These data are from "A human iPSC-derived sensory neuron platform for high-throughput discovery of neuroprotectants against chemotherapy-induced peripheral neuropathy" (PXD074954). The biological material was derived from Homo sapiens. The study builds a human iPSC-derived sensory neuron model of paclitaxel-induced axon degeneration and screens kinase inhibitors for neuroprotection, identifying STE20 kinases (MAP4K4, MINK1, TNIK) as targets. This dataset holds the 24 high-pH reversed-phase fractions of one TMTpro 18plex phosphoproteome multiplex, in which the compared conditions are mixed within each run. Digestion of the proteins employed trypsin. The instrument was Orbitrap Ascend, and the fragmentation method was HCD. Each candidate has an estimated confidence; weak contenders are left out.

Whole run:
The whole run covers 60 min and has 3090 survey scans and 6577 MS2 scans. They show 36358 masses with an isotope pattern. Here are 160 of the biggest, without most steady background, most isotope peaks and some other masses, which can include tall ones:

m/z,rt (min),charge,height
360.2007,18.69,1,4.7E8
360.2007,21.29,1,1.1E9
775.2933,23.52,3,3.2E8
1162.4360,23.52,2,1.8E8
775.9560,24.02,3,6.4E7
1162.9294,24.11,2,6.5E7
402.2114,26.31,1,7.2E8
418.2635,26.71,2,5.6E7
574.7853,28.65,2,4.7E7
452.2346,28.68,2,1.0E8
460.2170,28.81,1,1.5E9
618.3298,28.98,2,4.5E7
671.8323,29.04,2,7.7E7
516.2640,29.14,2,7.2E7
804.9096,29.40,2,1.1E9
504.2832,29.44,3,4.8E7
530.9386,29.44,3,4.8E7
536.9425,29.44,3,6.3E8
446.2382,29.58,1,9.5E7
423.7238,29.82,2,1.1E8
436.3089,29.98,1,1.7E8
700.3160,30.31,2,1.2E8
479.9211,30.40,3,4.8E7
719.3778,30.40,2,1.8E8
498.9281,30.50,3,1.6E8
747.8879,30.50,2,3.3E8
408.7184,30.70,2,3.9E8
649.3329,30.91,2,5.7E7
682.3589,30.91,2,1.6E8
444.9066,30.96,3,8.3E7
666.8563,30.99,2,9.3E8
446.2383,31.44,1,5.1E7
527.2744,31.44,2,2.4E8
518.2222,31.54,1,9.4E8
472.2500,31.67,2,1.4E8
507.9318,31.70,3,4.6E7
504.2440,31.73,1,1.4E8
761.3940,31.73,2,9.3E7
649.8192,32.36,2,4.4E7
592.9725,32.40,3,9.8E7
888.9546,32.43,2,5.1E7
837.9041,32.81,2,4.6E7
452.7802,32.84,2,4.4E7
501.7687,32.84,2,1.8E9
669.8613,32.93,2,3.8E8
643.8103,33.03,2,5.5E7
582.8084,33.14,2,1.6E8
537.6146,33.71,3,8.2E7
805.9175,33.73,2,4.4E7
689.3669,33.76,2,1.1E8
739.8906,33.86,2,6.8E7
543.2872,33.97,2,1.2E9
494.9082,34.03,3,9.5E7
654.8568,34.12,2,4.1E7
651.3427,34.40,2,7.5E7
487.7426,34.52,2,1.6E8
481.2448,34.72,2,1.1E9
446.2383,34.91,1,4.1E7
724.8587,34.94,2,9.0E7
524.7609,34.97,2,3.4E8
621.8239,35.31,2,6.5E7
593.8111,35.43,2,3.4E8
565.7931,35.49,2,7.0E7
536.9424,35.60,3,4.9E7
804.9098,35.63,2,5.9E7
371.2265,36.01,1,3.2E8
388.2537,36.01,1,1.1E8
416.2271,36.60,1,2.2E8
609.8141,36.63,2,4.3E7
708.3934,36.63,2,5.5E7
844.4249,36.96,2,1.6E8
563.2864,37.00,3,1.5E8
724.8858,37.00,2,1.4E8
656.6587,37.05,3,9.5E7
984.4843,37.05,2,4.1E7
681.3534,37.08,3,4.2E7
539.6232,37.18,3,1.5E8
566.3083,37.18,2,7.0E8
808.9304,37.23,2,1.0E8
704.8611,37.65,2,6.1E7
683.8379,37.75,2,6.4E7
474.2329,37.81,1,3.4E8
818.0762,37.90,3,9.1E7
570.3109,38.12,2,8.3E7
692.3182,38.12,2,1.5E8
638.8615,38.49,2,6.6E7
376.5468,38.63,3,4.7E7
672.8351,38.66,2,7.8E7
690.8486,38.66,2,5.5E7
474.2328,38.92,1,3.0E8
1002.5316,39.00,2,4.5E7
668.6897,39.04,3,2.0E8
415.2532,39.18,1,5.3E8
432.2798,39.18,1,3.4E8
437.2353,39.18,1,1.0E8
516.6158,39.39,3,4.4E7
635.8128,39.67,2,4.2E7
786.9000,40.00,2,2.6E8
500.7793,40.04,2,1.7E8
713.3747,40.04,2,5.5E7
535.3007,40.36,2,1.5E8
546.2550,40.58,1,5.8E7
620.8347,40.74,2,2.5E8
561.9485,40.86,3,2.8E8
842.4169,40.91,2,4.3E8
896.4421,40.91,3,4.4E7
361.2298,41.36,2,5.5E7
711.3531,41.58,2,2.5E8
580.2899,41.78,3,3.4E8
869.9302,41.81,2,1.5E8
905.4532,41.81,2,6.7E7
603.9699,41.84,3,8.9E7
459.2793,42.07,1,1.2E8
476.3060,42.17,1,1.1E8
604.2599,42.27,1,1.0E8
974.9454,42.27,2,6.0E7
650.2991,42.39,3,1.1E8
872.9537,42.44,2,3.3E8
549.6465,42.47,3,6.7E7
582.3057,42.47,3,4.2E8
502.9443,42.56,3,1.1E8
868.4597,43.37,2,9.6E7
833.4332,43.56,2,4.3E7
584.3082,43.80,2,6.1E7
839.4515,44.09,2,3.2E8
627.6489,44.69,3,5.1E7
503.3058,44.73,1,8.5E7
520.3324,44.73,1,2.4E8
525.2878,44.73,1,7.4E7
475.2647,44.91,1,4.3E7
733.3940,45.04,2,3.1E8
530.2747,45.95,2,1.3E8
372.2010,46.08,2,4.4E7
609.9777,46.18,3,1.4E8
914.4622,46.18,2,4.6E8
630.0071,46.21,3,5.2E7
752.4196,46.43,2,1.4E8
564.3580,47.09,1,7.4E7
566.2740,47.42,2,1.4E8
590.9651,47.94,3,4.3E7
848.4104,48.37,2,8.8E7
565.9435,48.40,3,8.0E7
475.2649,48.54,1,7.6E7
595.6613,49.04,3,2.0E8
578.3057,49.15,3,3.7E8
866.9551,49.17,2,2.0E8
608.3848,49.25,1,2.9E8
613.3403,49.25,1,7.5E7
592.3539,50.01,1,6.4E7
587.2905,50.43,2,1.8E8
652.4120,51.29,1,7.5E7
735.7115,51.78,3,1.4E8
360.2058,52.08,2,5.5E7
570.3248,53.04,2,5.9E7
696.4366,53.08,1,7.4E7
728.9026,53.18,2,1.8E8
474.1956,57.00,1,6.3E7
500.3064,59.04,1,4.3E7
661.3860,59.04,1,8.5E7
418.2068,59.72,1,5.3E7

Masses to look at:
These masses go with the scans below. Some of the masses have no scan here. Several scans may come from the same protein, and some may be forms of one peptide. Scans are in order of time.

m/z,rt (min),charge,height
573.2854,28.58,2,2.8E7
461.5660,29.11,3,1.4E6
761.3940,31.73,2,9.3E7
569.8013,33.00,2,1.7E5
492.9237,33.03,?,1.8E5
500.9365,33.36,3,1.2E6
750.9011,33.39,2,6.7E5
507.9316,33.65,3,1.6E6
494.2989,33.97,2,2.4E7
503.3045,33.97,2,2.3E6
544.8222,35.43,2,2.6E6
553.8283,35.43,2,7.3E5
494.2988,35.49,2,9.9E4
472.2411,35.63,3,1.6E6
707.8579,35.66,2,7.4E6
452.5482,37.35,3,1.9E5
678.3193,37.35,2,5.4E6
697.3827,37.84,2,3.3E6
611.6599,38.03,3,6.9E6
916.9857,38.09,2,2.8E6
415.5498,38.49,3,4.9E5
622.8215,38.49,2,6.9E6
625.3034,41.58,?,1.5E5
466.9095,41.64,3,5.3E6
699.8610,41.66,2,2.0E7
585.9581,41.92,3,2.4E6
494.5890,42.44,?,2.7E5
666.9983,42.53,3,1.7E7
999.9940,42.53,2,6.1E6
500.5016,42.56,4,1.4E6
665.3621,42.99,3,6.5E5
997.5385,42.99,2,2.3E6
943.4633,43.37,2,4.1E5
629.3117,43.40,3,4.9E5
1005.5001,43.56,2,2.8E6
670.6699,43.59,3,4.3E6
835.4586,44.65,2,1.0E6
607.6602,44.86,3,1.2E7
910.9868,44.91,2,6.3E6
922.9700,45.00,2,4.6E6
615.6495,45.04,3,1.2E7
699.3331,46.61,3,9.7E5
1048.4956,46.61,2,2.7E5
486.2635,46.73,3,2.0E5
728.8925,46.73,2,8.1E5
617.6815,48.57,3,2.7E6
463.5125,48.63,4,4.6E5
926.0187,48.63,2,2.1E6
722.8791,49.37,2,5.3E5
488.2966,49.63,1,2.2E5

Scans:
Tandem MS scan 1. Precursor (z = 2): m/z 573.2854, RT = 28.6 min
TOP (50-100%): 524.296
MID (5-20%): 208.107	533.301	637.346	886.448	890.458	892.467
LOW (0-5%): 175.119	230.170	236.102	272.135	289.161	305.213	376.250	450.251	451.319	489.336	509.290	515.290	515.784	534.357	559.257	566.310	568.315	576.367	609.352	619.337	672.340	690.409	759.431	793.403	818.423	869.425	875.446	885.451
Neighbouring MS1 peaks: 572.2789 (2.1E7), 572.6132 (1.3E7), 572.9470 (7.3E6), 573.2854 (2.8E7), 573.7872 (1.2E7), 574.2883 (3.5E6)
What each peak is: y1 +R at 175.119; y2 +N at 289.161; b1 +(+304.21)-A at 376.250; b2 +L at 489.336; b3 +S at 576.367; b4 +N at 690.409; y2-NH3 at 272.135; y5-H3PO4 at 559.257; y6-H3PO4 at 672.340; b5-H3PO4 at 759.431; parent-H3PO4 2+ at 524.296; intact tag at 305.213
Top candidate: (+304.21)-ALSNS(+79.97)NR
Confidence: 90%
From: Serine/threonine-protein kinase MRCK beta (CDC42BPB, Q9Y5S2)

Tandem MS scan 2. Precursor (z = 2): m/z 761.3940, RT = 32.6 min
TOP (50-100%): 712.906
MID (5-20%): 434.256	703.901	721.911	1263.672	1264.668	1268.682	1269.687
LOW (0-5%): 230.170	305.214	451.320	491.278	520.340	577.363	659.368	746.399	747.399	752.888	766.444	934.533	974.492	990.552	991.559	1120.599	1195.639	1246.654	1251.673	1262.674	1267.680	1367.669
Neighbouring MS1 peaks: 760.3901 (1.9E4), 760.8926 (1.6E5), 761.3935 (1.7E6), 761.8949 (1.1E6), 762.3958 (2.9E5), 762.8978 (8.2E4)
What each peak is: y1 +K(+304.21) at 451.320; b1 +(+304.21)-E at 434.256; b2 +G at 491.278; b4 +PA at 659.368; b5 +S at 746.399; y2-H3PO4 at 520.340; y3-H3PO4 at 577.363; y8-H3PO4 at 990.552; intact tag at 305.214
Top candidate: (+304.21)-EGPASTGS(+79.97)K(+304.21)
Confidence: 80%
Also possible: (+304.21)-EGPAST(+79.97)GSK(+304.21), probability 10%
From: Protein FAM171A1 (FAM171A1, Q5VUB5)

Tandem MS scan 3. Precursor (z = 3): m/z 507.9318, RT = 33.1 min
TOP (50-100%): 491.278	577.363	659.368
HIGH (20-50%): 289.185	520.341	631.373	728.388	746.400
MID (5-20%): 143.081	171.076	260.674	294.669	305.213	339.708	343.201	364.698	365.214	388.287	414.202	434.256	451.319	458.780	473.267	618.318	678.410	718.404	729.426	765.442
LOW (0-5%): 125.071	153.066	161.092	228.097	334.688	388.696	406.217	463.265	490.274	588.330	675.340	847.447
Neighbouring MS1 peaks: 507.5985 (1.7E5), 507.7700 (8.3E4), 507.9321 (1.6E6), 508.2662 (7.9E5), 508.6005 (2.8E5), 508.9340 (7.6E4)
What each peak is: y1 +K(+304.21) at 451.319; y2 +S(+79.97) at 618.318; y3 +G at 675.340; y4 2+ +T at 388.696; b1 +(+304.21)-E at 434.256; b2 +G at 491.278; b3 +P at 588.330; b4 +A at 659.368; b5 +S at 746.400; b6 +T at 847.447; y2-H3PO4 at 520.341; y2-H3PO4 2+ at 260.674; y3-H3PO4 at 577.363; y3-H3PO4 2+ at 289.185; y4-H3PO4 at 678.410; y4-H3PO4 2+ at 339.708; y5-H3PO4 at 765.442; b2-H2O at 473.267; b5-H2O at 728.388; a4 at 631.373; a5 at 718.404; intact tag at 305.213
Top candidate: (+304.21)-EGPASTGS(+79.97)K(+304.21)
Confidence: 99%
From: Protein FAM171A1 (FAM171A1, Q5VUB5)

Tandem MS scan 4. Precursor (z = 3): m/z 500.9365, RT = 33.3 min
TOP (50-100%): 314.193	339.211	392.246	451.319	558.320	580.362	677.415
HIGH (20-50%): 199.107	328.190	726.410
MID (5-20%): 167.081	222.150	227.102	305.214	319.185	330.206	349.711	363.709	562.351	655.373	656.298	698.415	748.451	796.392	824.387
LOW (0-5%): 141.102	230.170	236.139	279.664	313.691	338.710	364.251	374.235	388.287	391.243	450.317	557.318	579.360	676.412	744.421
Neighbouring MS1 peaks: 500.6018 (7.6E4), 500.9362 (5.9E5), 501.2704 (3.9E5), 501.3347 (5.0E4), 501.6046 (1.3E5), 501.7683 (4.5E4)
What each peak is: y1 +K(+304.21) at 451.319; y2 +E at 580.362; y3 +P at 677.415; y3 2+ at 339.211; y4 +A at 748.451; b1 +(+304.21)-S at 392.246; b3 +PS(+79.97) at 656.298; b5 +PA at 824.387; y2-H2O at 562.351; y3-H2O 2+ at 330.206; b3-H3PO4 at 558.320; b4-H3PO4 at 655.373; b5-H3PO4 at 726.410; a1 at 364.251; a5 at 796.392; int(PE-CO) at 199.107; int(PE) at 227.102; intact tag at 305.214
Top candidate: (+304.21)-SPS(+79.97)PAPEK(+304.21)
Confidence: 95%
From: Serine/arginine repetitive matrix protein 1 (SRRM1, Q8IYB3)

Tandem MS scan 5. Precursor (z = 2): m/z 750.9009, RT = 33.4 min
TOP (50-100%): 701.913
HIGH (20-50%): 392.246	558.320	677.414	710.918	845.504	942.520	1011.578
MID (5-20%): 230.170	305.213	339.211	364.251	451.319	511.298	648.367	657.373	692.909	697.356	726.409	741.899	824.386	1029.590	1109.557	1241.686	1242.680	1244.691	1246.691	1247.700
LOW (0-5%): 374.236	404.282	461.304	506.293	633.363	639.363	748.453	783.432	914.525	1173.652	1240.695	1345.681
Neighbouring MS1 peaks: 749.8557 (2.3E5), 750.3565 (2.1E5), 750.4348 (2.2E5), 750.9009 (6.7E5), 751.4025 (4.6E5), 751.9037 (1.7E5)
Same neutral mass as scan 4, at another charge and at about the same time. The peaks in common include scan 4's b1, b5, y1, y3 and y4.
What each peak is: y1 +K(+304.21) at 451.319; y3 +PE at 677.414; y4 +A at 748.453; y5 +P at 845.504; y7 +PS(+79.97) at 1109.557; b1 +(+304.21)-S at 392.246; b5 at 824.386; y6-H3PO4 at 914.525; y7-H3PO4 at 1011.578; y7-H3PO4 2+ at 506.293; b3-H3PO4 at 558.320; b5-H3PO4 at 726.409; a1 at 364.251; a2 at 461.304; parent-H3PO4 2+ at 701.913; parent-H2O 2+ at 741.899; intact tag at 305.213
Top candidate: (+304.21)-SPS(+79.97)PAPEK(+304.21)
Confidence: 99%
From: Serine/arginine repetitive matrix protein 1 (SRRM1, Q8IYB3)

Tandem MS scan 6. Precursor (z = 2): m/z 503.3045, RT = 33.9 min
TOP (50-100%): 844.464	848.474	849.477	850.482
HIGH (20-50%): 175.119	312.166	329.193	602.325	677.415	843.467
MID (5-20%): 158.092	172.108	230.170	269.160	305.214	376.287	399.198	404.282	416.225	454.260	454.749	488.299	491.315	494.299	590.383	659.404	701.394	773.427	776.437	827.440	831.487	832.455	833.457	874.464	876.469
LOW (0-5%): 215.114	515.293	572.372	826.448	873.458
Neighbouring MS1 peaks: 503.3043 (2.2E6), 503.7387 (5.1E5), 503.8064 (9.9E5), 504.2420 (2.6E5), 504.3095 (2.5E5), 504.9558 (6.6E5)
What each peak is: y1 +R at 175.119; y3 +PG at 329.193; y4 +S at 416.225; y5 +V at 515.293; y6 +S at 602.325; b1 +(+304.21)-V at 404.282; b2 +S at 491.315; b3 +V at 590.383; b4 +S at 677.415; b6 +PG at 831.487; y1-NH3 at 158.092; y2-NH3 at 215.114; y3-NH3 at 312.166; y4-NH3 at 399.198; b3-H2O at 572.372; b4-H2O at 659.404; a1 at 376.287; parent-H2O 2+ at 494.299; intact tag at 305.214
Top candidate: (+304.21)-VSVSPGR
Confidence: 99%
From: Serine/arginine repetitive matrix protein 1 (SRRM1, Q8IYB3)

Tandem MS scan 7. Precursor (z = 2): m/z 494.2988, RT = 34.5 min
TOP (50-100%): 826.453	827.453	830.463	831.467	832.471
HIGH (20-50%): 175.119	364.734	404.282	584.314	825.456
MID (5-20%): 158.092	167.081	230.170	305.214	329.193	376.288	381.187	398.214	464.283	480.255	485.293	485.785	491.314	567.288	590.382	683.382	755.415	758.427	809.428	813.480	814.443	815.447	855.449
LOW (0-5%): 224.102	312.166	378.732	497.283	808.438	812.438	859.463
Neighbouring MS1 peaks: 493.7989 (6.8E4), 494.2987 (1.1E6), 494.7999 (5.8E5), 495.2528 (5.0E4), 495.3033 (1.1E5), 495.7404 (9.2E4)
Against scan 6, this peptide measures about 18.01 Da lighter. The peaks in common include scan 6's b1, b2, b3, y1 and y3. Moved by the same mass: that scan's b6 to 813.480, y4 to 398.214, y5 to 497.283, y6 to 584.314.
What each peak is: y1 +R at 175.119; y3 +PG at 329.193; y4 +S(-18.01) at 398.214; y5 +V at 497.283; y6 +S at 584.314; b1 +(+304.21)-V at 404.282; b2 +S at 491.314; b3 +V at 590.382; b6 +S(-18.01)PG at 813.480; y1-NH3 at 158.092; y3-NH3 at 312.166; y4-NH3 at 381.187; y5-NH3 at 480.255; y6-NH3 at 567.288; a1 at 376.288; parent-H2O 2+ at 485.293; parent-NH3 2+ at 485.785; int(S(-18.01)PG) at 224.102; intact tag at 305.214
Top candidate: (+304.21)-VSVS(-18.01)PGR
Confidence: 90%
From: Serine/arginine repetitive matrix protein 1 (SRRM1, Q8IYB3)

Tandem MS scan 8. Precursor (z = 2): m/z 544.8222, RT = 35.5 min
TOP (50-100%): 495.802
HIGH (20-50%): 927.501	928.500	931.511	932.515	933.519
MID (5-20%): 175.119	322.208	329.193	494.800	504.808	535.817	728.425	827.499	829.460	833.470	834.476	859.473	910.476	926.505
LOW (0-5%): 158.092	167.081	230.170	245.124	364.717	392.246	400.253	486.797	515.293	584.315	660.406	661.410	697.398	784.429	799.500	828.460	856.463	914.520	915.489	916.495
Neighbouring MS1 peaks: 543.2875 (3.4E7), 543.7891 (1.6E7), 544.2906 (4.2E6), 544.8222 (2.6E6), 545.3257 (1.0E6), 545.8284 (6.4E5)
What each peak is: y1 +R at 175.119; y5 at 515.293; y6 +S(-18.01) at 584.315; y7 +L at 697.398; b1 +(+304.21)-S at 392.246; b5 at 728.425; b6 +V at 827.499; b7 +S at 914.520; y1-NH3 at 158.092; y2-NH3 at 245.124; a6 at 799.500; parent-H2O 2+ at 535.817
Top candidate: (+304.21)-SLS(-18.01)PGVSR
Confidence: 40%
From: Apoptotic chromatin condensation inducer in the nucleus (ACIN1, Q9UKV3), if the peptide is right

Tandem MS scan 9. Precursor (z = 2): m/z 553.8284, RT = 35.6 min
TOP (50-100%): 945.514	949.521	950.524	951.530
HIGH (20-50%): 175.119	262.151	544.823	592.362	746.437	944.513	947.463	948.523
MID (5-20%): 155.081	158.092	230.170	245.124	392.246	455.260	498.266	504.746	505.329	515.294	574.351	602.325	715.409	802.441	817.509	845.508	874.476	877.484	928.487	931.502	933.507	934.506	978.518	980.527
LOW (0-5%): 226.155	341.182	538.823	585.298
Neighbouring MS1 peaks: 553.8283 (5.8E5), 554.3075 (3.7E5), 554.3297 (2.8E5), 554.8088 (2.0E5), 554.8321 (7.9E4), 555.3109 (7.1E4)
What each peak is: y1 +R at 175.119; y2 +S at 262.151; y5 +PGV at 515.294; y6 +S at 602.325; y7 +L at 715.409; b1 +(+304.21)-S at 392.246; b2 +L at 505.329; b3 +S at 592.362; b5 +PG at 746.437; b6 +V at 845.508; y1-NH3 at 158.092; y2-NH3 at 245.124; y5-NH3 at 498.266; y6-NH3 at 585.298; b3-H2O at 574.351; a6 at 817.509; parent-H2O 2+ at 544.823; int(SPGV) at 341.182
Top candidate: (+304.21)-SLSPGVSR
Confidence: 99%
From: Apoptotic chromatin condensation inducer in the nucleus (ACIN1, Q9UKV3)

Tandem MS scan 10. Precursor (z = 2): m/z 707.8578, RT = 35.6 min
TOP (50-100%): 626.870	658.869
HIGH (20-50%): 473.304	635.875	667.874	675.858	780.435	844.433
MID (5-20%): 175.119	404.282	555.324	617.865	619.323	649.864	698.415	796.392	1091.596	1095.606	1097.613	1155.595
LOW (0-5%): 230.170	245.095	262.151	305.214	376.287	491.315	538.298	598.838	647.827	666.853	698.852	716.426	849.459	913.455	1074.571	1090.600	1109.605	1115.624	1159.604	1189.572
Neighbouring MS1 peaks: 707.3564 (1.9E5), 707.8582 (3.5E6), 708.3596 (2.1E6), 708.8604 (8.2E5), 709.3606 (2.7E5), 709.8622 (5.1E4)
What each peak is: y1 +R at 175.119; y2 +S at 262.151; y5 +PM(+15.99)I at 619.323; y7 +PQ at 844.433; b1 +(+304.21)-V at 404.282; b4 +S(+79.97)PQ at 796.392; y5-CH4SO at 555.324; y7-CH4SO at 780.435; y8-H3PO4 at 913.455; b2-H3PO4 at 473.304; b4-H3PO4 at 698.415; a1 at 376.287; parent-H3PO4 2+ at 658.869; parent-CH4SO 2+ at 675.858; parent-H2O 2+ at 698.852; intact tag at 305.214
Top candidate: (+304.21)-VS(+79.97)PQPM(+15.99)ISR
Confidence: 99%
From: SLAIN motif-containing protein 2 (SLAIN2, Q9P270)

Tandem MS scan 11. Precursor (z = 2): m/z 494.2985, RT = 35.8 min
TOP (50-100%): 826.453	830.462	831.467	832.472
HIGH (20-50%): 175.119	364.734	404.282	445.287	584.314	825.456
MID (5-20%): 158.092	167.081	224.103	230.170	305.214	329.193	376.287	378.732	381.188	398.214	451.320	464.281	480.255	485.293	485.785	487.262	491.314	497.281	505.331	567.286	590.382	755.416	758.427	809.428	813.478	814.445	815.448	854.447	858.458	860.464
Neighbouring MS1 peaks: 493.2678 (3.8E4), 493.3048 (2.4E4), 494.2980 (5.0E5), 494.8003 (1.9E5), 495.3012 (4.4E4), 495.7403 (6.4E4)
The same precursor as scan 7. The peaks in common include scan 7's b2, b3, b6, y1, y3, y4, y5 and y6.
What each peak is: y1 +R at 175.119; y3 +PG at 329.193; y4 +S(-18.01) at 398.214; y5 +V at 497.281; y6 +S at 584.314; b1 +(+304.21)-V at 404.282; b2 +S at 491.314; b3 +V at 590.382; b6 +S(-18.01)PG at 813.478; y1-NH3 at 158.092; y4-NH3 at 381.188; y5-NH3 at 480.255; y6-NH3 at 567.286; a1 at 376.287; parent-H2O 2+ at 485.293; parent-NH3 2+ at 485.785; int(S(-18.01)PG) at 224.103; intact tag at 305.214
Top candidate: (+304.21)-VSVS(-18.01)PGR
Confidence: 90%
From: Serine/arginine repetitive matrix protein 1 (SRRM1, Q8IYB3)

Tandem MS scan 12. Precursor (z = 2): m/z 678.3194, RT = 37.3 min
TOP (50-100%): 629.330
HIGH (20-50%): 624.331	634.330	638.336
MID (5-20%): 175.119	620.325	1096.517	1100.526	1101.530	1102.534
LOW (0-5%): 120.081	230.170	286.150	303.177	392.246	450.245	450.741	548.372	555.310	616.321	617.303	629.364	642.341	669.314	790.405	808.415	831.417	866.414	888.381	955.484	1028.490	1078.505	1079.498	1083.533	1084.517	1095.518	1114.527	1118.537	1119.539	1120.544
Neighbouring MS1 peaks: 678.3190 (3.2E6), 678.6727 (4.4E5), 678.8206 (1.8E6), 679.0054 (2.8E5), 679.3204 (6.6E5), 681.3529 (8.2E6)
What each peak is: y1 +R at 175.119; y2 +Q at 303.177; y3 +F at 450.245; y5 +PS at 634.330; b1 +(+304.21)-S at 392.246; b2 +Y at 555.310; y2-NH3 at 286.150; y5-H2O at 616.321; y5-NH3 at 617.303; y7-H3PO4 at 866.414; b3-H3PO4 at 624.331; b5-H3PO4 at 808.415; b5-H2O at 888.381; b6-H3PO4 at 955.484; b7-H3PO4 at 1083.533; parent-H3PO4 2+ at 629.330; parent-H2O 2+ at 669.314; imm(F) at 120.081
Top candidate: (+304.21)-SYS(+79.97)PSFQR
Confidence: 99%
From: Rho GTPase-activating protein 23 (ARHGAP23, Q9P227)

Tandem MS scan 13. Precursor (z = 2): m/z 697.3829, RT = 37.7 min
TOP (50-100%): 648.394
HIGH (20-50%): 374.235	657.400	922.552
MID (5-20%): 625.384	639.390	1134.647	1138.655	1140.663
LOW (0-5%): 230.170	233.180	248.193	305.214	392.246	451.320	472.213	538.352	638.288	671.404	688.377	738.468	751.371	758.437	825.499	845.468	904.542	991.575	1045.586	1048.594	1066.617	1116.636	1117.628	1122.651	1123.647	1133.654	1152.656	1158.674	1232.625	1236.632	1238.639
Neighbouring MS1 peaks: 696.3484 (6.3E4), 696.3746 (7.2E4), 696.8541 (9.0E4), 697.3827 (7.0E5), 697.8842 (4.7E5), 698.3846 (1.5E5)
What each peak is: y1 +K(+304.21) at 451.320; y2 +S at 538.352; y3 +S at 625.384; y4 +L at 738.468; y5 +S at 825.499; y6 +P at 922.552; b1 +(+304.21)-S(+79.97) at 472.213; y6-H2O at 904.542; b3-H2O at 638.288; b4-H3PO4 at 671.404; b4-H2O at 751.371; b5-H3PO4 at 758.437; b6-H3PO4 at 845.468; parent-H3PO4 2+ at 648.394; parent-H2O 2+ at 688.377; intact tag at 305.214
Top candidate: (+304.21)-S(+79.97)PSLSSK(+304.21)
Confidence: 99%
From: Serine/arginine repetitive matrix protein 1 (SRRM1, Q8IYB3) (or a close relative)

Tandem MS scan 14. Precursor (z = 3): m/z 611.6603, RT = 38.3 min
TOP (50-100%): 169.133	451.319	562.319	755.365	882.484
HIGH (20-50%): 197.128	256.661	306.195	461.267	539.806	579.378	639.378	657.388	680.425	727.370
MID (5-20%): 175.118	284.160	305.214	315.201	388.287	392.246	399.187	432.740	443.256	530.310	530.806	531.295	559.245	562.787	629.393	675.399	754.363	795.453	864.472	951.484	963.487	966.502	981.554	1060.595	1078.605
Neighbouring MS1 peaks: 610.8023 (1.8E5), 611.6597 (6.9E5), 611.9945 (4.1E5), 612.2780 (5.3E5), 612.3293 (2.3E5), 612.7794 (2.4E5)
What each peak is: y1 +K(+304.21) at 451.319; y2 +Q at 579.378; y3 +T at 680.425; y4 +D at 795.453; y5 +S at 882.484; y6 +V at 981.554; y7 +P at 1078.605; y7 2+ at 539.806; b1 +(+304.21)-S at 392.246; b2 +S(+79.97) at 559.245; b4 +PV at 755.365; b6 +PV at 951.484; y5-H2O at 864.472; y5-H2O 2+ at 432.740; y7-H2O at 1060.595; y7-H2O 2+ at 530.806; y7-NH3 2+ at 531.295; b2-H3PO4 at 461.267; b4-H3PO4 at 657.388; a4 at 727.370; int(PV-CO) at 169.133; int(PV) at 197.128; int(PVS) at 284.160; int(PVSD) at 399.187; intact tag at 305.214
Top candidate: (+304.21)-SS(+79.97)PVPVSDTQK(+304.21)
Confidence: 98%
From: Nucleolar protein 8 (NOL8, Q76FK4)

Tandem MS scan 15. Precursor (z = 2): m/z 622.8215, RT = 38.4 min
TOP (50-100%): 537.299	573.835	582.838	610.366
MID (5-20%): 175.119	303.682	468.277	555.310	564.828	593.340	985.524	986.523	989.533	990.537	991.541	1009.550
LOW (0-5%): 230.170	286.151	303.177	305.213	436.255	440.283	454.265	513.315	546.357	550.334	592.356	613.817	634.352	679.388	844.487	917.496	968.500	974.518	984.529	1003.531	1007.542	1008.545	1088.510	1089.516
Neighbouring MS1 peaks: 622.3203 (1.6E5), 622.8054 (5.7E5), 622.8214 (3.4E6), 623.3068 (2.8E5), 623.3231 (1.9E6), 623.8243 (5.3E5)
What each peak is: y1 +R at 175.119; y2 +Q at 303.177; y4 +PI at 513.315; y5 +P at 610.366; b1 +(+304.21)-Y at 468.277; y2-NH3 at 286.151; y5-NH3 at 593.340; y6-H3PO4 at 679.388; b2-H3PO4 at 537.299; b3-H3PO4 at 634.352; b5-H3PO4 at 844.487; a1 at 440.283; parent-H3PO4 2+ at 573.835; parent-H2O 2+ at 613.817; int(PPIQ) at 436.255; intact tag at 305.213
Top candidate: (+304.21)-YS(+79.97)PPIQR
Confidence: 99%
From: Serine/arginine repetitive matrix protein 1 (SRRM1, Q8IYB3)

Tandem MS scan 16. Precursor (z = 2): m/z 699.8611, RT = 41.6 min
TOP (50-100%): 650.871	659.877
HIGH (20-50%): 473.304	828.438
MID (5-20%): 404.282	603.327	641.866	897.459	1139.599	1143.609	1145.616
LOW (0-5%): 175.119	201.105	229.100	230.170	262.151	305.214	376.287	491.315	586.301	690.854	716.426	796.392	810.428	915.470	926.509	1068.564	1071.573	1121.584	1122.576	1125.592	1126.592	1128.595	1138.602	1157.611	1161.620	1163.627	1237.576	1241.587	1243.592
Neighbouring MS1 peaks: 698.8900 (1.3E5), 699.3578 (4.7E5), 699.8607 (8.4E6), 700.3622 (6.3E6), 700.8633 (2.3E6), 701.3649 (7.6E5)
Relative to scan 10, the neutral mass is about 15.99 Da lighter. Recurring here: scan 10's b1, b4, y1 and y2. Shifted by that mass: that scan's y5 to 603.327, y7 to 828.438.
What each peak is: y1 +R at 175.119; y2 +S at 262.151; y5 +PMI at 603.327; y7 +PQ at 828.438; b1 +(+304.21)-V at 404.282; b4 +S(+79.97)PQ at 796.392; y5-NH3 at 586.301; y7-H2O at 810.428; y8-H3PO4 at 897.459; b2-H3PO4 at 473.304; b6-H3PO4 at 926.509; a1 at 376.287; parent-H3PO4 2+ at 650.871; parent-H2O 2+ at 690.854; int(PM-CO) at 201.105; int(PM) at 229.100; intact tag at 305.214
Top candidate: (+304.21)-VS(+79.97)PQPMISR
Confidence: 99%
From: SLAIN motif-containing protein 2 (SLAIN2, Q9P270)

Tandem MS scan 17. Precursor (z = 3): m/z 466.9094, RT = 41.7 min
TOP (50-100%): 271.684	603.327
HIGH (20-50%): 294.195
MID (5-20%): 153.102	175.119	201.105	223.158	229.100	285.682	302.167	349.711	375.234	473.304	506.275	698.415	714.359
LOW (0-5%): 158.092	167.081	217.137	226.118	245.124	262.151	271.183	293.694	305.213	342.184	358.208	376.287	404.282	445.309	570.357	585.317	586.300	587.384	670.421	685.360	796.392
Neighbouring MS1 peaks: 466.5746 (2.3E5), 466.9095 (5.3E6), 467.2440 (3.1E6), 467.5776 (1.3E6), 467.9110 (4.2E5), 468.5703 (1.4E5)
The same neutral mass as scan 16, in a different charge state and at about the same time. Recurring here: that scan's b1, b4, y1, y2 and y5.
What each peak is: y1 +R at 175.119; y2 +S at 262.151; y3 +I at 375.234; y4 +M at 506.275; y5 +P at 603.327; y5 2+ at 302.167; b1 +(+304.21)-V at 404.282; b4 +S(+79.97)PQ at 796.392; y1-NH3 at 158.092; y2-NH3 at 245.124; y3-NH3 at 358.208; y5-H2O at 585.317; y5-NH3 at 586.300; y6-NH3 at 714.359; b2-H3PO4 at 473.304; b3-H3PO4 at 570.357; b4-H3PO4 at 698.415; a1 at 376.287; int(PM-CO) at 201.105; int(PQ) at 226.118; int(PM) at 229.100; int(PMI) at 342.184; intact tag at 305.213
Top candidate: (+304.21)-VS(+79.97)PQPMISR
Confidence: 99%
From: SLAIN motif-containing protein 2 (SLAIN2, Q9P270)

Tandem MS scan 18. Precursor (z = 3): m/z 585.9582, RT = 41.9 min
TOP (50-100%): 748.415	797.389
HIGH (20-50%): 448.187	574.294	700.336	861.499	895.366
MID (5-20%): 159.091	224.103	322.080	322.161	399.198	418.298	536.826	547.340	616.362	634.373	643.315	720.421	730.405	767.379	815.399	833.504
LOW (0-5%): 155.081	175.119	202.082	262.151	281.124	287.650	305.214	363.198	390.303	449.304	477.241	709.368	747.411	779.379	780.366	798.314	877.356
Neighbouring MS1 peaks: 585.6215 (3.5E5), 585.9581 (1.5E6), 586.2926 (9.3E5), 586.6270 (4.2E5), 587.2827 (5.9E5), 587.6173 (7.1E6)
What each peak is: y1 +R at 175.119; y2 +S at 262.151; y3 +T at 363.198; y4 +N at 477.241; y5 +P at 574.294; y5 2+ at 287.650; y7 +GS(+79.97) at 798.314; y8 +P at 895.366; y8 2+ at 448.187; b1 +(+304.21)-L at 418.298; b2 +E at 547.340; b3 +S at 634.373; b4 +N at 748.415; b5 +L at 861.499; y6-H3PO4 at 643.315; y6-H3PO4 2+ at 322.161; y7-H3PO4 at 700.336; y8-H3PO4 at 797.389; y8-H2O at 877.356; y8-H3PO4 2+ at 399.198; b3-H2O at 616.362; b4-H2O at 730.405; a1 at 390.303; a4 at 720.421; a5 at 833.504; int(PG) at 155.081; int(SN) at 202.082; int(PGS(+79.97)) at 322.080; intact tag at 305.214
Top candidate: (+304.21)-LESNLPGS(+79.97)PNTSR
Confidence: 99%
From: 1-phosphatidylinositol 4,5-bisphosphate phosphodiesterase eta-1 (PLCH1, Q4KWH8)

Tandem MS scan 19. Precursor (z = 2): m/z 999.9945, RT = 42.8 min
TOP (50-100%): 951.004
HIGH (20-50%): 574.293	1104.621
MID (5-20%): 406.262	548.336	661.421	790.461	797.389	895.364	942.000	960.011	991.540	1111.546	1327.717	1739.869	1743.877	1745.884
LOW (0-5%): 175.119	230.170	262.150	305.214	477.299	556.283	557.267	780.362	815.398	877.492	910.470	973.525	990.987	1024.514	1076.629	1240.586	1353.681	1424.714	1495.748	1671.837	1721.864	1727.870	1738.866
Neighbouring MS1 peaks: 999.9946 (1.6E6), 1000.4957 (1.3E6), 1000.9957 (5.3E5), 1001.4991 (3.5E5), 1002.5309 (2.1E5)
Compared with scan 18, this peptide measures about 243.12 Da heavier. The peaks in common include that scan's y1, y2, y5 and y8. Shifted by that mass: scan 18's b1 to 661.421 (b4 here), b2 to 790.461 (b5 here), b3 to 877.492 (b6 here), b4 to 991.540 (b7 here), b5 to 1104.621 (b8 here).
What each peak is: y1 +R at 175.119; y2 +S at 262.150; y5 +PNT at 574.293; y8 +PGS(+79.97) at 895.364; b1 +(+304.21)-T at 406.262; b2 +A at 477.299; b3 +A at 548.336; b4 +L at 661.421; b5 +E at 790.461; b6 +S at 877.492; b7 +N at 991.540; b8 +L at 1104.621; y5-H2O at 556.283; y5-NH3 at 557.267; y8-H3PO4 at 797.389; y9-H3PO4 at 910.470; y10-H3PO4 at 1024.514; y11-H3PO4 at 1111.546; y12-H3PO4 at 1240.586; y13-H3PO4 at 1353.681; y14-H3PO4 at 1424.714; y15-H3PO4 at 1495.748; b7-H2O at 973.525; b11-H3PO4 at 1327.717; a8 at 1076.629; parent-H3PO4 2+ at 951.004; parent-H2O 2+ at 990.987; intact tag at 305.214
Top candidate: (+304.21)-TAALESNLPGS(+79.97)PNTSR
Confidence: 99%
From: 1-phosphatidylinositol 4,5-bisphosphate phosphodiesterase eta-1 (PLCH1, Q4KWH8)

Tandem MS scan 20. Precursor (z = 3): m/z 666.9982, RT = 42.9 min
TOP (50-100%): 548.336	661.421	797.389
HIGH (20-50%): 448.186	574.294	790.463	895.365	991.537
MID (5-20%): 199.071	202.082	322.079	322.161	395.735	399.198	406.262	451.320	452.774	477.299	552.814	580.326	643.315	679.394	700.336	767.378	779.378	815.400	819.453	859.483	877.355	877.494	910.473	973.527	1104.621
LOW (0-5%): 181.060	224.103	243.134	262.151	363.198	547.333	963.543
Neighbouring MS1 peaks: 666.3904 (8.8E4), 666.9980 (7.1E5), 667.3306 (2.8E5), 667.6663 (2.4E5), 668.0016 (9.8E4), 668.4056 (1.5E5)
Same neutral mass as scan 19, in a different charge state and at about the same time. Recurring here: scan 19's b4, b5, b6, b7, b8, y2, y5 and y8.
What each peak is: y2 +SR at 262.151; y3 +T at 363.198; y5 +PN at 574.294; y8 +PGS(+79.97) at 895.365; y8 2+ at 448.186; b1 +(+304.21)-T at 406.262; b2 +A at 477.299; b3 +A at 548.336; b4 +L at 661.421; b5 +E at 790.463; b6 +S at 877.494; b7 +N at 991.537; b8 +L at 1104.621; y6-H3PO4 at 643.315; y6-H3PO4 2+ at 322.161; y7-H3PO4 at 700.336; y8-H3PO4 at 797.389; y8-H2O at 877.355; y8-H3PO4 2+ at 399.198; y9-H3PO4 at 910.473; b6-H2O at 859.483; b7-H2O at 973.527; a7 at 963.543; int(SN) at 202.082; int(LE) at 243.134; int(PGS(+79.97)) at 322.079
Top candidate: (+304.21)-TAALESNLPGS(+79.97)PNTSR
Confidence: 99%
From: 1-phosphatidylinositol 4,5-bisphosphate phosphodiesterase eta-1 (PLCH1, Q4KWH8)

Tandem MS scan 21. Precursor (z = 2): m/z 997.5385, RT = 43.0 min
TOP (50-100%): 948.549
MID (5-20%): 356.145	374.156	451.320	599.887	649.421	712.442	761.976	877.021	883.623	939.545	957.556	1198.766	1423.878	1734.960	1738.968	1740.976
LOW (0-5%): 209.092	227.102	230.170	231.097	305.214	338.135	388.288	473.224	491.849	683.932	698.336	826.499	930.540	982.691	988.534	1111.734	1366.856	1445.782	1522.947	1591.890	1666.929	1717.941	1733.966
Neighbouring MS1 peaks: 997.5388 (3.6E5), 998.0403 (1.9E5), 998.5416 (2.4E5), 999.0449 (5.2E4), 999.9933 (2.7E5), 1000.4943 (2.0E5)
What each peak is: y1 +K(+304.21) at 451.320; y2 +K(+304.21) at 883.623; y3 +V at 982.691; y4 +E at 1111.734; y5 +S at 1198.766; y6 2+ +V at 649.421; b3 +(+42.01)-TTE at 374.156; b4 +V at 473.224; y7-H3PO4 at 1366.856; y7-H3PO4 2+ at 683.932; y8-H3PO4 at 1423.878; y8-H3PO4 2+ at 712.442; y9-H3PO4 at 1522.947; y9-H3PO4 2+ at 761.976; y10-H3PO4 2+ at 826.499; y11-H3PO4 2+ at 877.021; b2-H2O at 227.102; b3-H2O at 356.145; b7-H3PO4 at 698.336; b11-H3PO4 at 1445.782; parent-H3PO4 2+ at 948.549; parent-H2O 2+ at 988.534; int(TE) at 231.097; intact tag at 305.214
Top candidate: (+42.01)-TTEVGS(+79.97)VSEVK(+304.21)K(+304.21)
Confidence: 99%
From: Band 4.1-like protein 2 (EPB41L2, O43491)

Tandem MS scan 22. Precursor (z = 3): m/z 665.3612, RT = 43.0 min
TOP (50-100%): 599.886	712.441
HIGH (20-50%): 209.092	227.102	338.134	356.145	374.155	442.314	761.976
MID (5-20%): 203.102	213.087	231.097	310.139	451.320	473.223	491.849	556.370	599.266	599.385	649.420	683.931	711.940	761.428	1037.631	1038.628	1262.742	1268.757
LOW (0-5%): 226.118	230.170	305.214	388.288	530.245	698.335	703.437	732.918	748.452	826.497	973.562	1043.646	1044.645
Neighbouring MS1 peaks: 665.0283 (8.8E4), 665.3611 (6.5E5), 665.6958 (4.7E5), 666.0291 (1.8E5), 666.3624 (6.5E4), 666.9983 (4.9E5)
The same neutral mass as scan 21, in a different charge state and at about the same time. Shared peaks include scan 21's b3, b4, y1 and y6 2+.
What each peak is: y1 +K(+304.21) at 451.320; y2 2+ +K(+304.21) at 442.314; y3 2+ +V at 491.849; y4 2+ +E at 556.370; y5 2+ +S at 599.886; y6 2+ +V at 649.420; y7 2+ +S(+79.97) at 732.918; y8 2+ +G at 761.428; b3 +(+42.01)-TTE at 374.155; b4 +V at 473.223; b5 +G at 530.245; y7-H3PO4 2+ at 683.931; y8-H3PO4 2+ at 712.441; y9-H3PO4 2+ at 761.976; y10-H3PO4 2+ at 826.497; b2-H2O at 227.102; b3-H2O at 356.145; b6-H3PO4 at 599.266; b7-H3PO4 at 698.335; int(TE-CO) at 203.102; int(TE-H2O) at 213.087; int(TE) at 231.097; int(SEVK(+304.21)) at 748.452; intact tag at 305.214
Top candidate: (+42.01)-TTEVGS(+79.97)VSEVK(+304.21)K(+304.21)
Confidence: 99%
From: Band 4.1-like protein 2 (EPB41L2, O43491)

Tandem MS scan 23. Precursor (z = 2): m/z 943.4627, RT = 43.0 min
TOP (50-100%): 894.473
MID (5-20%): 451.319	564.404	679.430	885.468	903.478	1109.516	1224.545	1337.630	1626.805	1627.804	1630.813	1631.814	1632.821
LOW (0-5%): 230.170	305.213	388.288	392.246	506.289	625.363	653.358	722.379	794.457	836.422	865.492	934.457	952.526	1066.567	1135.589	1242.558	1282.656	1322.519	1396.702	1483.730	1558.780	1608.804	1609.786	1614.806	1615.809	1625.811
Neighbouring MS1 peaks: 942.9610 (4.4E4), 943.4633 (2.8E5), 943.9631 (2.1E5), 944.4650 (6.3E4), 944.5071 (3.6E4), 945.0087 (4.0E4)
What each peak is: y1 +K(+304.21) at 451.319; y2 +I at 564.404; y3 +D at 679.430; y4 +D at 794.457; y5 +A at 865.492; y6 +S at 952.526; y7 +N at 1066.567; b1 +(+304.21)-S at 392.246; b2 +N at 506.289; b3 +F at 653.358; b9 at 1322.519; y8-H3PO4 at 1135.589; y9-H3PO4 at 1282.656; y10-H3PO4 at 1396.702; b4-H3PO4 at 722.379; b5-H3PO4 at 836.422; b8-H3PO4 at 1109.516; b9-H3PO4 at 1224.545; b10-H3PO4 at 1337.630; a3 at 625.363; parent-H3PO4 2+ at 894.473; parent-H2O 2+ at 934.457; intact tag at 305.213
Top candidate: (+304.21)-SNFS(+79.97)NSADDIK(+304.21)
Confidence: 99%
From: Chromobox protein homolog 5 (CBX5, P45973)

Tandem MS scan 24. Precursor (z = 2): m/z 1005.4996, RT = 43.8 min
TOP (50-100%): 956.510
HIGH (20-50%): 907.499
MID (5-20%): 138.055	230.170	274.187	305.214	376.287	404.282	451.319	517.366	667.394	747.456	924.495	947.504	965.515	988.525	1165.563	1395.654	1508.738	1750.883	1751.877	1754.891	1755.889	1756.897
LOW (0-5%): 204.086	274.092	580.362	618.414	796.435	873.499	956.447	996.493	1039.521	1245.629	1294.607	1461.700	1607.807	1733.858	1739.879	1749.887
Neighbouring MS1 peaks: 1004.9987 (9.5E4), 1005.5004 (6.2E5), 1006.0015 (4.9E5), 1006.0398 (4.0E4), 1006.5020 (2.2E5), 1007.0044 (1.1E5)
What each peak is: y1 +K(+304.21) at 451.319; y2 +E at 580.362; y3 +S at 667.394; y4 +E at 796.435; y5 +Q at 924.495; y6 +D at 1039.521; b1 +(+304.21)-V at 404.282; b2 +L at 517.366; b3 +T at 618.414; b4 +E at 747.456; y8-H3PO4 at 1165.563; y9-H3PO4 at 1294.607; y10-H3PO4 at 1395.654; y11-H3PO4 at 1508.738; b6-H3PO4 at 873.499; b7-H3PO4 at 988.525; b9-H3PO4 at 1245.629; b11-H3PO4 at 1461.700; a1 at 376.287; parent-H3PO4 2+ at 956.510; parent-H2O 2+ at 996.493; intact tag at 305.214
Top candidate: (+304.21)-VLTEGS(+79.97)DQESEK(+304.21)
Confidence: 99%
From: Zinc finger protein 660 (ZNF660, Q6AZW8)

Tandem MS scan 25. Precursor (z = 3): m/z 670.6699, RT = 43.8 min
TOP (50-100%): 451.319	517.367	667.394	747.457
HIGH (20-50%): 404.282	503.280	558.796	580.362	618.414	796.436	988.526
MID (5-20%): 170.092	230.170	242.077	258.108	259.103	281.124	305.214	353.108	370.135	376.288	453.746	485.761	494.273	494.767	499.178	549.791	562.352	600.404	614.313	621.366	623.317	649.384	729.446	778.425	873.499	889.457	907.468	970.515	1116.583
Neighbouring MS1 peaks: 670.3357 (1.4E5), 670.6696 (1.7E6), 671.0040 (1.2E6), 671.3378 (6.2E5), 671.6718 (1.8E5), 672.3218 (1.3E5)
Same neutral mass as scan 24, in a different charge state and at about the same time. The peaks in common include that scan's b1, b2, b3, b4, y1, y2, y3 and y4.
What each peak is: y1 +K(+304.21) at 451.319; y2 +E at 580.362; y3 +S at 667.394; y4 +E at 796.436; b1 +(+304.21)-V at 404.282; b2 +L at 517.367; b3 +T at 618.414; b4 +E at 747.457; y2-H2O at 562.352; y3-H2O at 649.384; y4-H2O at 778.425; y5-NH3 at 907.468; y5-H2O 2+ at 453.746; b3-H2O at 600.404; b4-H2O at 729.446; b6-H3PO4 at 873.499; b7-H3PO4 at 988.526; b8-H3PO4 at 1116.583; a1 at 376.288; int(QE) at 258.108; intact tag at 305.214
Top candidate: (+304.21)-VLTEGS(+79.97)DQESEK(+304.21)
Confidence: 99%
From: Zinc finger protein 660 (ZNF660, Q6AZW8)

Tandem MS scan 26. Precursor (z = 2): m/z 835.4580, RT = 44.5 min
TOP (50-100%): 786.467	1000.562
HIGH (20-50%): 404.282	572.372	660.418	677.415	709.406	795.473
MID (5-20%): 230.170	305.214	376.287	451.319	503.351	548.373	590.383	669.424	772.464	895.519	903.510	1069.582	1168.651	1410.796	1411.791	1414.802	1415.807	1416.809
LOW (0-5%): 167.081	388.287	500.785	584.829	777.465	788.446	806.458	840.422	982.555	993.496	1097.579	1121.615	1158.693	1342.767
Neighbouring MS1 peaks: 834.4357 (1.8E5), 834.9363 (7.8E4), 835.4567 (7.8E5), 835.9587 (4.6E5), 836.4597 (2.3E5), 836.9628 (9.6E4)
What each peak is: y1 +K(+304.21) at 451.319; y3 +PE at 677.415; y4 +E at 806.458; y5 +P at 903.510; y6 +P at 1000.562; y6 2+ at 500.785; b1 +(+304.21)-V at 404.282; b2 +V at 503.351; b6 at 993.496; y4-H2O at 788.446; y6-H2O at 982.555; y7-H3PO4 at 1069.582; y8-H3PO4 at 1168.651; y8-H3PO4 2+ at 584.829; b3-H3PO4 at 572.372; b4-H3PO4 at 669.424; b6-H3PO4 at 895.519; b8-H3PO4 at 1121.615; a1 at 376.287; parent-H3PO4 2+ at 786.467; intact tag at 305.214
Top candidate: (+304.21)-VVS(+79.97)PPEPEK(+304.21)
Confidence: 99%
From: Cell cycle and apoptosis regulator protein 2 (CCAR2, Q8N163)

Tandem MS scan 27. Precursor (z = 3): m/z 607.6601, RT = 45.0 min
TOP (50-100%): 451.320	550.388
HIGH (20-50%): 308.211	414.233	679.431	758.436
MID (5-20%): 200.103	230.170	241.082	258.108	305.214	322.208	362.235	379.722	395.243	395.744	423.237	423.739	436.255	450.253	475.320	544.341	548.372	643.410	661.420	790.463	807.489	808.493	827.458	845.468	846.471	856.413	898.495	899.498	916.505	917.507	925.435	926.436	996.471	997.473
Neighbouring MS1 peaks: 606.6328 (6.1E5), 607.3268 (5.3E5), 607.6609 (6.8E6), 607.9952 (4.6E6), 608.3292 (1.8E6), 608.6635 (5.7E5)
What each peak is: y1 +K(+304.21) at 451.320; y2 +V at 550.388; y3 +E at 679.431; y4 +Q at 807.489; b1 +(+304.21)-G at 362.235; b2 +L at 475.320; b5 +S(+79.97)VD at 856.413; y3-H2O at 661.420; y4-NH3 at 790.463; y4-H2O 2+ at 395.243; b3-H3PO4 at 544.341; b4-H3PO4 at 643.410; b5-H3PO4 at 758.436; b6-H3PO4 at 845.468; b6-H2O at 925.435; b7-H3PO4 at 916.505; b7-H2O at 996.471; int(AQ) at 200.103; int(QE) at 258.108; intact tag at 305.214; b7-H3PO4 M+1 at 917.507; b7-H2O M+1 at 997.473
Top candidate: (+304.21)-GLS(+79.97)VDSAQEVK(+304.21)
Confidence: 99%
From: Transformation/transcription domain-associated protein (TRRAP, Q9Y4A5)

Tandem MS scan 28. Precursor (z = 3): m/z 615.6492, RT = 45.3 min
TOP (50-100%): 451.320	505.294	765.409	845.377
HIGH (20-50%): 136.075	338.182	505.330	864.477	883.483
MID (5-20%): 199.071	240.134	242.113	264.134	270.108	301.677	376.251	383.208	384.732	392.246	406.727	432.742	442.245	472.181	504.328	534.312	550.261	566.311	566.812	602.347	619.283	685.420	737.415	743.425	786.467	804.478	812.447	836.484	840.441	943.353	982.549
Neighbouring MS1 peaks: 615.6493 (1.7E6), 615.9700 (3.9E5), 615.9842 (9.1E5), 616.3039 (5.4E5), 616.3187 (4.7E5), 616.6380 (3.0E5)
What each peak is: y1 +K(+304.21) at 451.320; y3 +EY at 743.425; b1 +(+304.21)-A at 376.251; b2 +E at 505.294; b3 +P at 602.347; b4 +Y at 765.409; b5 +V at 864.477; y4-H3PO4 at 812.447; y4-H3PO4 2+ at 406.727; y5-H3PO4 at 883.483; y5-H3PO4 2+ at 442.245; y6-H3PO4 at 982.549; a4 at 737.415; a5 at 836.484; imm(Y) at 136.075
Top candidate: (+304.21)-AEPYVAS(+79.97)EYK(+304.21)
Confidence: 99%
From: Dedicator of cytokinesis protein 9 (DOCK9, Q9BZ29)

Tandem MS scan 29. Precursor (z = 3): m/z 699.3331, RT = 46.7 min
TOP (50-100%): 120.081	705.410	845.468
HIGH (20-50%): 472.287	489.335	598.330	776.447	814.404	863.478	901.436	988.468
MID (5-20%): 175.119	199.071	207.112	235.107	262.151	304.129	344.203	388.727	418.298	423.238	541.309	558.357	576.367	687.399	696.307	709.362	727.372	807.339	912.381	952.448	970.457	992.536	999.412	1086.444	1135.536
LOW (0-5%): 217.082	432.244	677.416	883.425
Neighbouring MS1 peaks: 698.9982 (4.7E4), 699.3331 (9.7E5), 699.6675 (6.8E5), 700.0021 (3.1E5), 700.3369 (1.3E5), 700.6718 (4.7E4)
What each peak is: y1 +R at 175.119; y2 +S at 262.151; y4 +PL at 472.287; y6 +GS(+79.97) at 696.307; y8 +SE at 912.381; y9 +S at 999.412; y10 +S at 1086.444; b1 +(+304.21)-I at 418.298; b2 +A at 489.335; b3 +S at 576.367; b4 +E at 705.410; b5 +A at 776.447; b6 +S at 863.478; y5-H3PO4 at 541.309; y6-H3PO4 at 598.330; y7-H3PO4 at 727.372; y7-H2O at 807.339; y8-H3PO4 at 814.404; y9-H3PO4 at 901.436; y10-H3PO4 at 988.468; y11-H3PO4 at 1135.536; b3-H2O at 558.357; b4-H2O at 687.399; b6-H2O at 845.468; b7-H2O at 992.536; a4 at 677.416; int(SE-H2O) at 199.071; int(SF-CO) at 207.112; int(SE) at 217.082; int(SF) at 235.107; imm(F) at 120.081
Top candidate: (+304.21)-IASEASFSSSEGS(+79.97)PLSR
Confidence: 99%
From: Centrosomal protein kizuna (KIZ, Q2M2Z5)

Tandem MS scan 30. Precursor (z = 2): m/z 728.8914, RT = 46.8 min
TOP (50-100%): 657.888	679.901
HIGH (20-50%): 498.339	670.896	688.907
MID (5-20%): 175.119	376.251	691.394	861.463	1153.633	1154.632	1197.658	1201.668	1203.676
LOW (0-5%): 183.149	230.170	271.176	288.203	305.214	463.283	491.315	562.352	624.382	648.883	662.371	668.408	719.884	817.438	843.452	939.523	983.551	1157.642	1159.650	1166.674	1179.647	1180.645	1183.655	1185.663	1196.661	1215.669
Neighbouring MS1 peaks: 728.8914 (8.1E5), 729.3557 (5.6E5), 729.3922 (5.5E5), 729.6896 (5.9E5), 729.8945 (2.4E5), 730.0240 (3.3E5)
What each peak is: y1 +R at 175.119; y2 +L at 288.203; y4 +PL at 498.339; b1 +(+304.21)-A at 376.251; b2 +S at 463.283; b3 +V at 562.352; b4 +E at 691.394; y2-NH3 at 271.176; y6-H3PO4 at 668.408; y9-H3PO4 at 983.551; b6-H3PO4 at 861.463; parent-H3PO4 2+ at 679.901; parent-H2O 2+ at 719.884; intact tag at 305.214
Top candidate: (+304.21)-ASVETS(+79.97)PLLR
Confidence: 95%
Also possible: (+304.21)-ASVET(+79.97)SPLLR, probability 5%
From: Diphosphomevalonate decarboxylase (MVD, P53602)

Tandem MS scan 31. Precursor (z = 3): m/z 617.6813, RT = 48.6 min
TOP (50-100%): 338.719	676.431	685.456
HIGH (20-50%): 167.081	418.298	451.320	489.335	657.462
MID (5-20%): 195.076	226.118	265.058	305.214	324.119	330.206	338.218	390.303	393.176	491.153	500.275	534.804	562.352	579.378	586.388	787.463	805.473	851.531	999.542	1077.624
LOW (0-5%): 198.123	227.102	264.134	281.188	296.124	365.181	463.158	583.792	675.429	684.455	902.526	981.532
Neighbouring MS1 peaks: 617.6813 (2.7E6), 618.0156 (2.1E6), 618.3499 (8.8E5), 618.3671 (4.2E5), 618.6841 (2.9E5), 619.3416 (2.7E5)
What each peak is: y1 +K(+304.21) at 451.320; y2 +Q at 579.378; y3 +P at 676.431; y3 2+ at 338.719; y4 +E at 805.473; y5 +P at 902.526; y7 2+ +PS(+79.97) at 583.792; b1 +(+304.21)-L at 418.298; b2 +A at 489.335; b3 +P at 586.388; b4 +V at 685.456; y2-NH3 at 562.352; y3-NH3 2+ at 330.206; y4-H2O at 787.463; y7-H3PO4 2+ at 534.804; b6-H3PO4 at 851.531; b8-H3PO4 at 1077.624; a1 at 390.303; a4 at 657.462; int(PQ-CO) at 198.123; int(PQ) at 226.118; int(PE) at 227.102; int(PS(+79.97)) at 265.058; int(PS(+79.97)PE) at 491.153; intact tag at 305.214
Top candidate: (+304.21)-LAPVPS(+79.97)PEPQK(+304.21)
Confidence: 99%
From: Chromosome alignment-maintaining phosphoprotein 1 (CHAMP1, Q96JM3)

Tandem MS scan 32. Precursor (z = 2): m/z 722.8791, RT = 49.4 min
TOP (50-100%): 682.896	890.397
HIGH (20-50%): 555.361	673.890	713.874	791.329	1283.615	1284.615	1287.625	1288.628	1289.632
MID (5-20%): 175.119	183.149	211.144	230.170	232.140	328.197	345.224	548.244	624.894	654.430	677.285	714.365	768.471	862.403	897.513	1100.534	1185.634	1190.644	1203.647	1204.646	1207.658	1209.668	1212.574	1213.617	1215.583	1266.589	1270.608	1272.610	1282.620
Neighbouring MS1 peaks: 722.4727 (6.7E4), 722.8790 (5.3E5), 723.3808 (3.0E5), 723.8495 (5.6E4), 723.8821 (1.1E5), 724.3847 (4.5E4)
What each peak is: y1 +R at 175.119; y2 +G at 232.140; y3 +I at 345.224; y5 +PL at 555.361; y6 +V at 654.430; y7 +N at 768.471; y8 +E at 897.513; b1 +(+304.21)-Y(+79.97) at 548.244; b2 +E at 677.285; b3 +N at 791.329; b4 +V at 890.397; b6 +PL at 1100.534; b7 +I at 1213.617; y3-NH3 at 328.197; a4 at 862.403; parent-H3PO4 2+ at 673.890; parent-H2O 2+ at 713.874; parent-NH3 2+ at 714.365
Top candidate: (+304.21)-Y(+79.97)ENVPLIGR
Confidence: 99%
From: Protein tweety homolog 2 (TTYH2, Q9BSA4)

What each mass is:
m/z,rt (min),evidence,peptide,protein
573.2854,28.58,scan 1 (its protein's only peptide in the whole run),(+304.21)-ALSNS(+79.97)NR,CDC42BPB (rests on one peptide)
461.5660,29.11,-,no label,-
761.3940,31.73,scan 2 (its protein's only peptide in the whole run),(+304.21)-EGPASTGS(+79.97)K(+304.21) (site uncertain),FAM171A1 (rests on one peptide)
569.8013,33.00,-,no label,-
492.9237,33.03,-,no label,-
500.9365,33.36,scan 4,(+304.21)-SPS(+79.97)PAPEK(+304.21),SRRM1
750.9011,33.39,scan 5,(+304.21)-SPS(+79.97)PAPEK(+304.21),SRRM1
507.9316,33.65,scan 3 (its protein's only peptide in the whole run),(+304.21)-EGPASTGS(+79.97)K(+304.21),FAM171A1 (rests on one peptide)
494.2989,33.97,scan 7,(+304.21)-VSVS(-18.01)PGR,SRRM1
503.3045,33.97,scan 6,(+304.21)-VSVSPGR,SRRM1
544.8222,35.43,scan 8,(+304.21)-SLS(-18.01)PGVSR (only a guess),"ACIN1, if the peptide is right"
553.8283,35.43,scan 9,(+304.21)-SLSPGVSR,ACIN1
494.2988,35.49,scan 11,(+304.21)-VSVS(-18.01)PGR,SRRM1
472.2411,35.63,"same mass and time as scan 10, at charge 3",(+304.21)-VS(+79.97)PQPM(+15.99)ISR,SLAIN2
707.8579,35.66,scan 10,(+304.21)-VS(+79.97)PQPM(+15.99)ISR,SLAIN2
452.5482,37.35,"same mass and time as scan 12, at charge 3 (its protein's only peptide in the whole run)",(+304.21)-SYS(+79.97)PSFQR,ARHGAP23 (rests on one peptide)
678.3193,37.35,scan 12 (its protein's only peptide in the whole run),(+304.21)-SYS(+79.97)PSFQR,ARHGAP23 (rests on one peptide)
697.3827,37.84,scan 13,(+304.21)-S(+79.97)PSLSSK(+304.21),SRRM1 (or a close relative)
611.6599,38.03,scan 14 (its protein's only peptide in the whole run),(+304.21)-SS(+79.97)PVPVSDTQK(+304.21),NOL8 (rests on one peptide)
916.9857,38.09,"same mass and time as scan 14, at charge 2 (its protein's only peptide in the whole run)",(+304.21)-SS(+79.97)PVPVSDTQK(+304.21),NOL8 (rests on one peptide)
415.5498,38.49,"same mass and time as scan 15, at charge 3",(+304.21)-YS(+79.97)PPIQR,SRRM1
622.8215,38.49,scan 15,(+304.21)-YS(+79.97)PPIQR,SRRM1
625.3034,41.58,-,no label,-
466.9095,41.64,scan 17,(+304.21)-VS(+79.97)PQPMISR,SLAIN2
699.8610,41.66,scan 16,(+304.21)-VS(+79.97)PQPMISR,SLAIN2
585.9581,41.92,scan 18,(+304.21)-LESNLPGS(+79.97)PNTSR,PLCH1
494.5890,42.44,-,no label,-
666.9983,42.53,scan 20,(+304.21)-TAALESNLPGS(+79.97)PNTSR,PLCH1
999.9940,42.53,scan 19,(+304.21)-TAALESNLPGS(+79.97)PNTSR,PLCH1
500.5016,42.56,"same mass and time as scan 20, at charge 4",(+304.21)-TAALESNLPGS(+79.97)PNTSR,PLCH1
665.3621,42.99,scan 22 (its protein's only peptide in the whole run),(+42.01)-TTEVGS(+79.97)VSEVK(+304.21)K(+304.21),EPB41L2 (rests on one peptide)
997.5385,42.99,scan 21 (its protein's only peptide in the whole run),(+42.01)-TTEVGS(+79.97)VSEVK(+304.21)K(+304.21),EPB41L2 (rests on one peptide)
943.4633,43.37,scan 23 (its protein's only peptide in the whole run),(+304.21)-SNFS(+79.97)NSADDIK(+304.21),CBX5 (rests on one peptide)
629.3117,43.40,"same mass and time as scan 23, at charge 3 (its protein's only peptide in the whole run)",(+304.21)-SNFS(+79.97)NSADDIK(+304.21),CBX5 (rests on one peptide)
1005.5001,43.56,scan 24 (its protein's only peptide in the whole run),(+304.21)-VLTEGS(+79.97)DQESEK(+304.21),ZNF660 (rests on one peptide)
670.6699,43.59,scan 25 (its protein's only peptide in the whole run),(+304.21)-VLTEGS(+79.97)DQESEK(+304.21),ZNF660 (rests on one peptide)
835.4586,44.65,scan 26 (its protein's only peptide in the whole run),(+304.21)-VVS(+79.97)PPEPEK(+304.21),CCAR2 (rests on one peptide)
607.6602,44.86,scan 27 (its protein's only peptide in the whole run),(+304.21)-GLS(+79.97)VDSAQEVK(+304.21),TRRAP (rests on one peptide)
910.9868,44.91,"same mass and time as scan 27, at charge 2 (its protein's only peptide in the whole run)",(+304.21)-GLS(+79.97)VDSAQEVK(+304.21),TRRAP (rests on one peptide)
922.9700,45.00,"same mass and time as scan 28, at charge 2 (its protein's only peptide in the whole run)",(+304.21)-AEPYVAS(+79.97)EYK(+304.21),DOCK9 (rests on one peptide)
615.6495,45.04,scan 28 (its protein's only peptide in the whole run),(+304.21)-AEPYVAS(+79.97)EYK(+304.21),DOCK9 (rests on one peptide)
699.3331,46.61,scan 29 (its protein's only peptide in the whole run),(+304.21)-IASEASFSSSEGS(+79.97)PLSR,KIZ (rests on one peptide)
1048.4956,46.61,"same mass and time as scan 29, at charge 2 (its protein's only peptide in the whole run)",(+304.21)-IASEASFSSSEGS(+79.97)PLSR,KIZ (rests on one peptide)
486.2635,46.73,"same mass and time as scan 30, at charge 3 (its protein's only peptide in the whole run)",(+304.21)-ASVETS(+79.97)PLLR (site uncertain),MVD (rests on one peptide)
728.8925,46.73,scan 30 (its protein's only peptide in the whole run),(+304.21)-ASVETS(+79.97)PLLR (site uncertain),MVD (rests on one peptide)
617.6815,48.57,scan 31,(+304.21)-LAPVPS(+79.97)PEPQK(+304.21),CHAMP1
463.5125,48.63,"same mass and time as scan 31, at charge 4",(+304.21)-LAPVPS(+79.97)PEPQK(+304.21),CHAMP1
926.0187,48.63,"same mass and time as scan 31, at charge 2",(+304.21)-LAPVPS(+79.97)PEPQK(+304.21),CHAMP1
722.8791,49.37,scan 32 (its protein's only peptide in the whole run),(+304.21)-Y(+79.97)ENVPLIGR,TTYH2 (rests on one peptide)
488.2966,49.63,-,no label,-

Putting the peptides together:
- Scans 4, 5, 6, 7, 11, 13 and 15: 4 peptides of Serine/arginine repetitive matrix protein 1 (SRRM1, Q8IYB3). These scans cover residues 209-216, 428-434, 596-602 and 653-659 of its 904 residues. 1 of the peptides could also come from a close relative.
- Scans 18, 19 and 20: 2 peptides of 1-phosphatidylinositol 4,5-bisphosphate phosphodiesterase eta-1 (PLCH1, Q4KWH8). These scans cover residues 1297-1312 of its 1693 residues.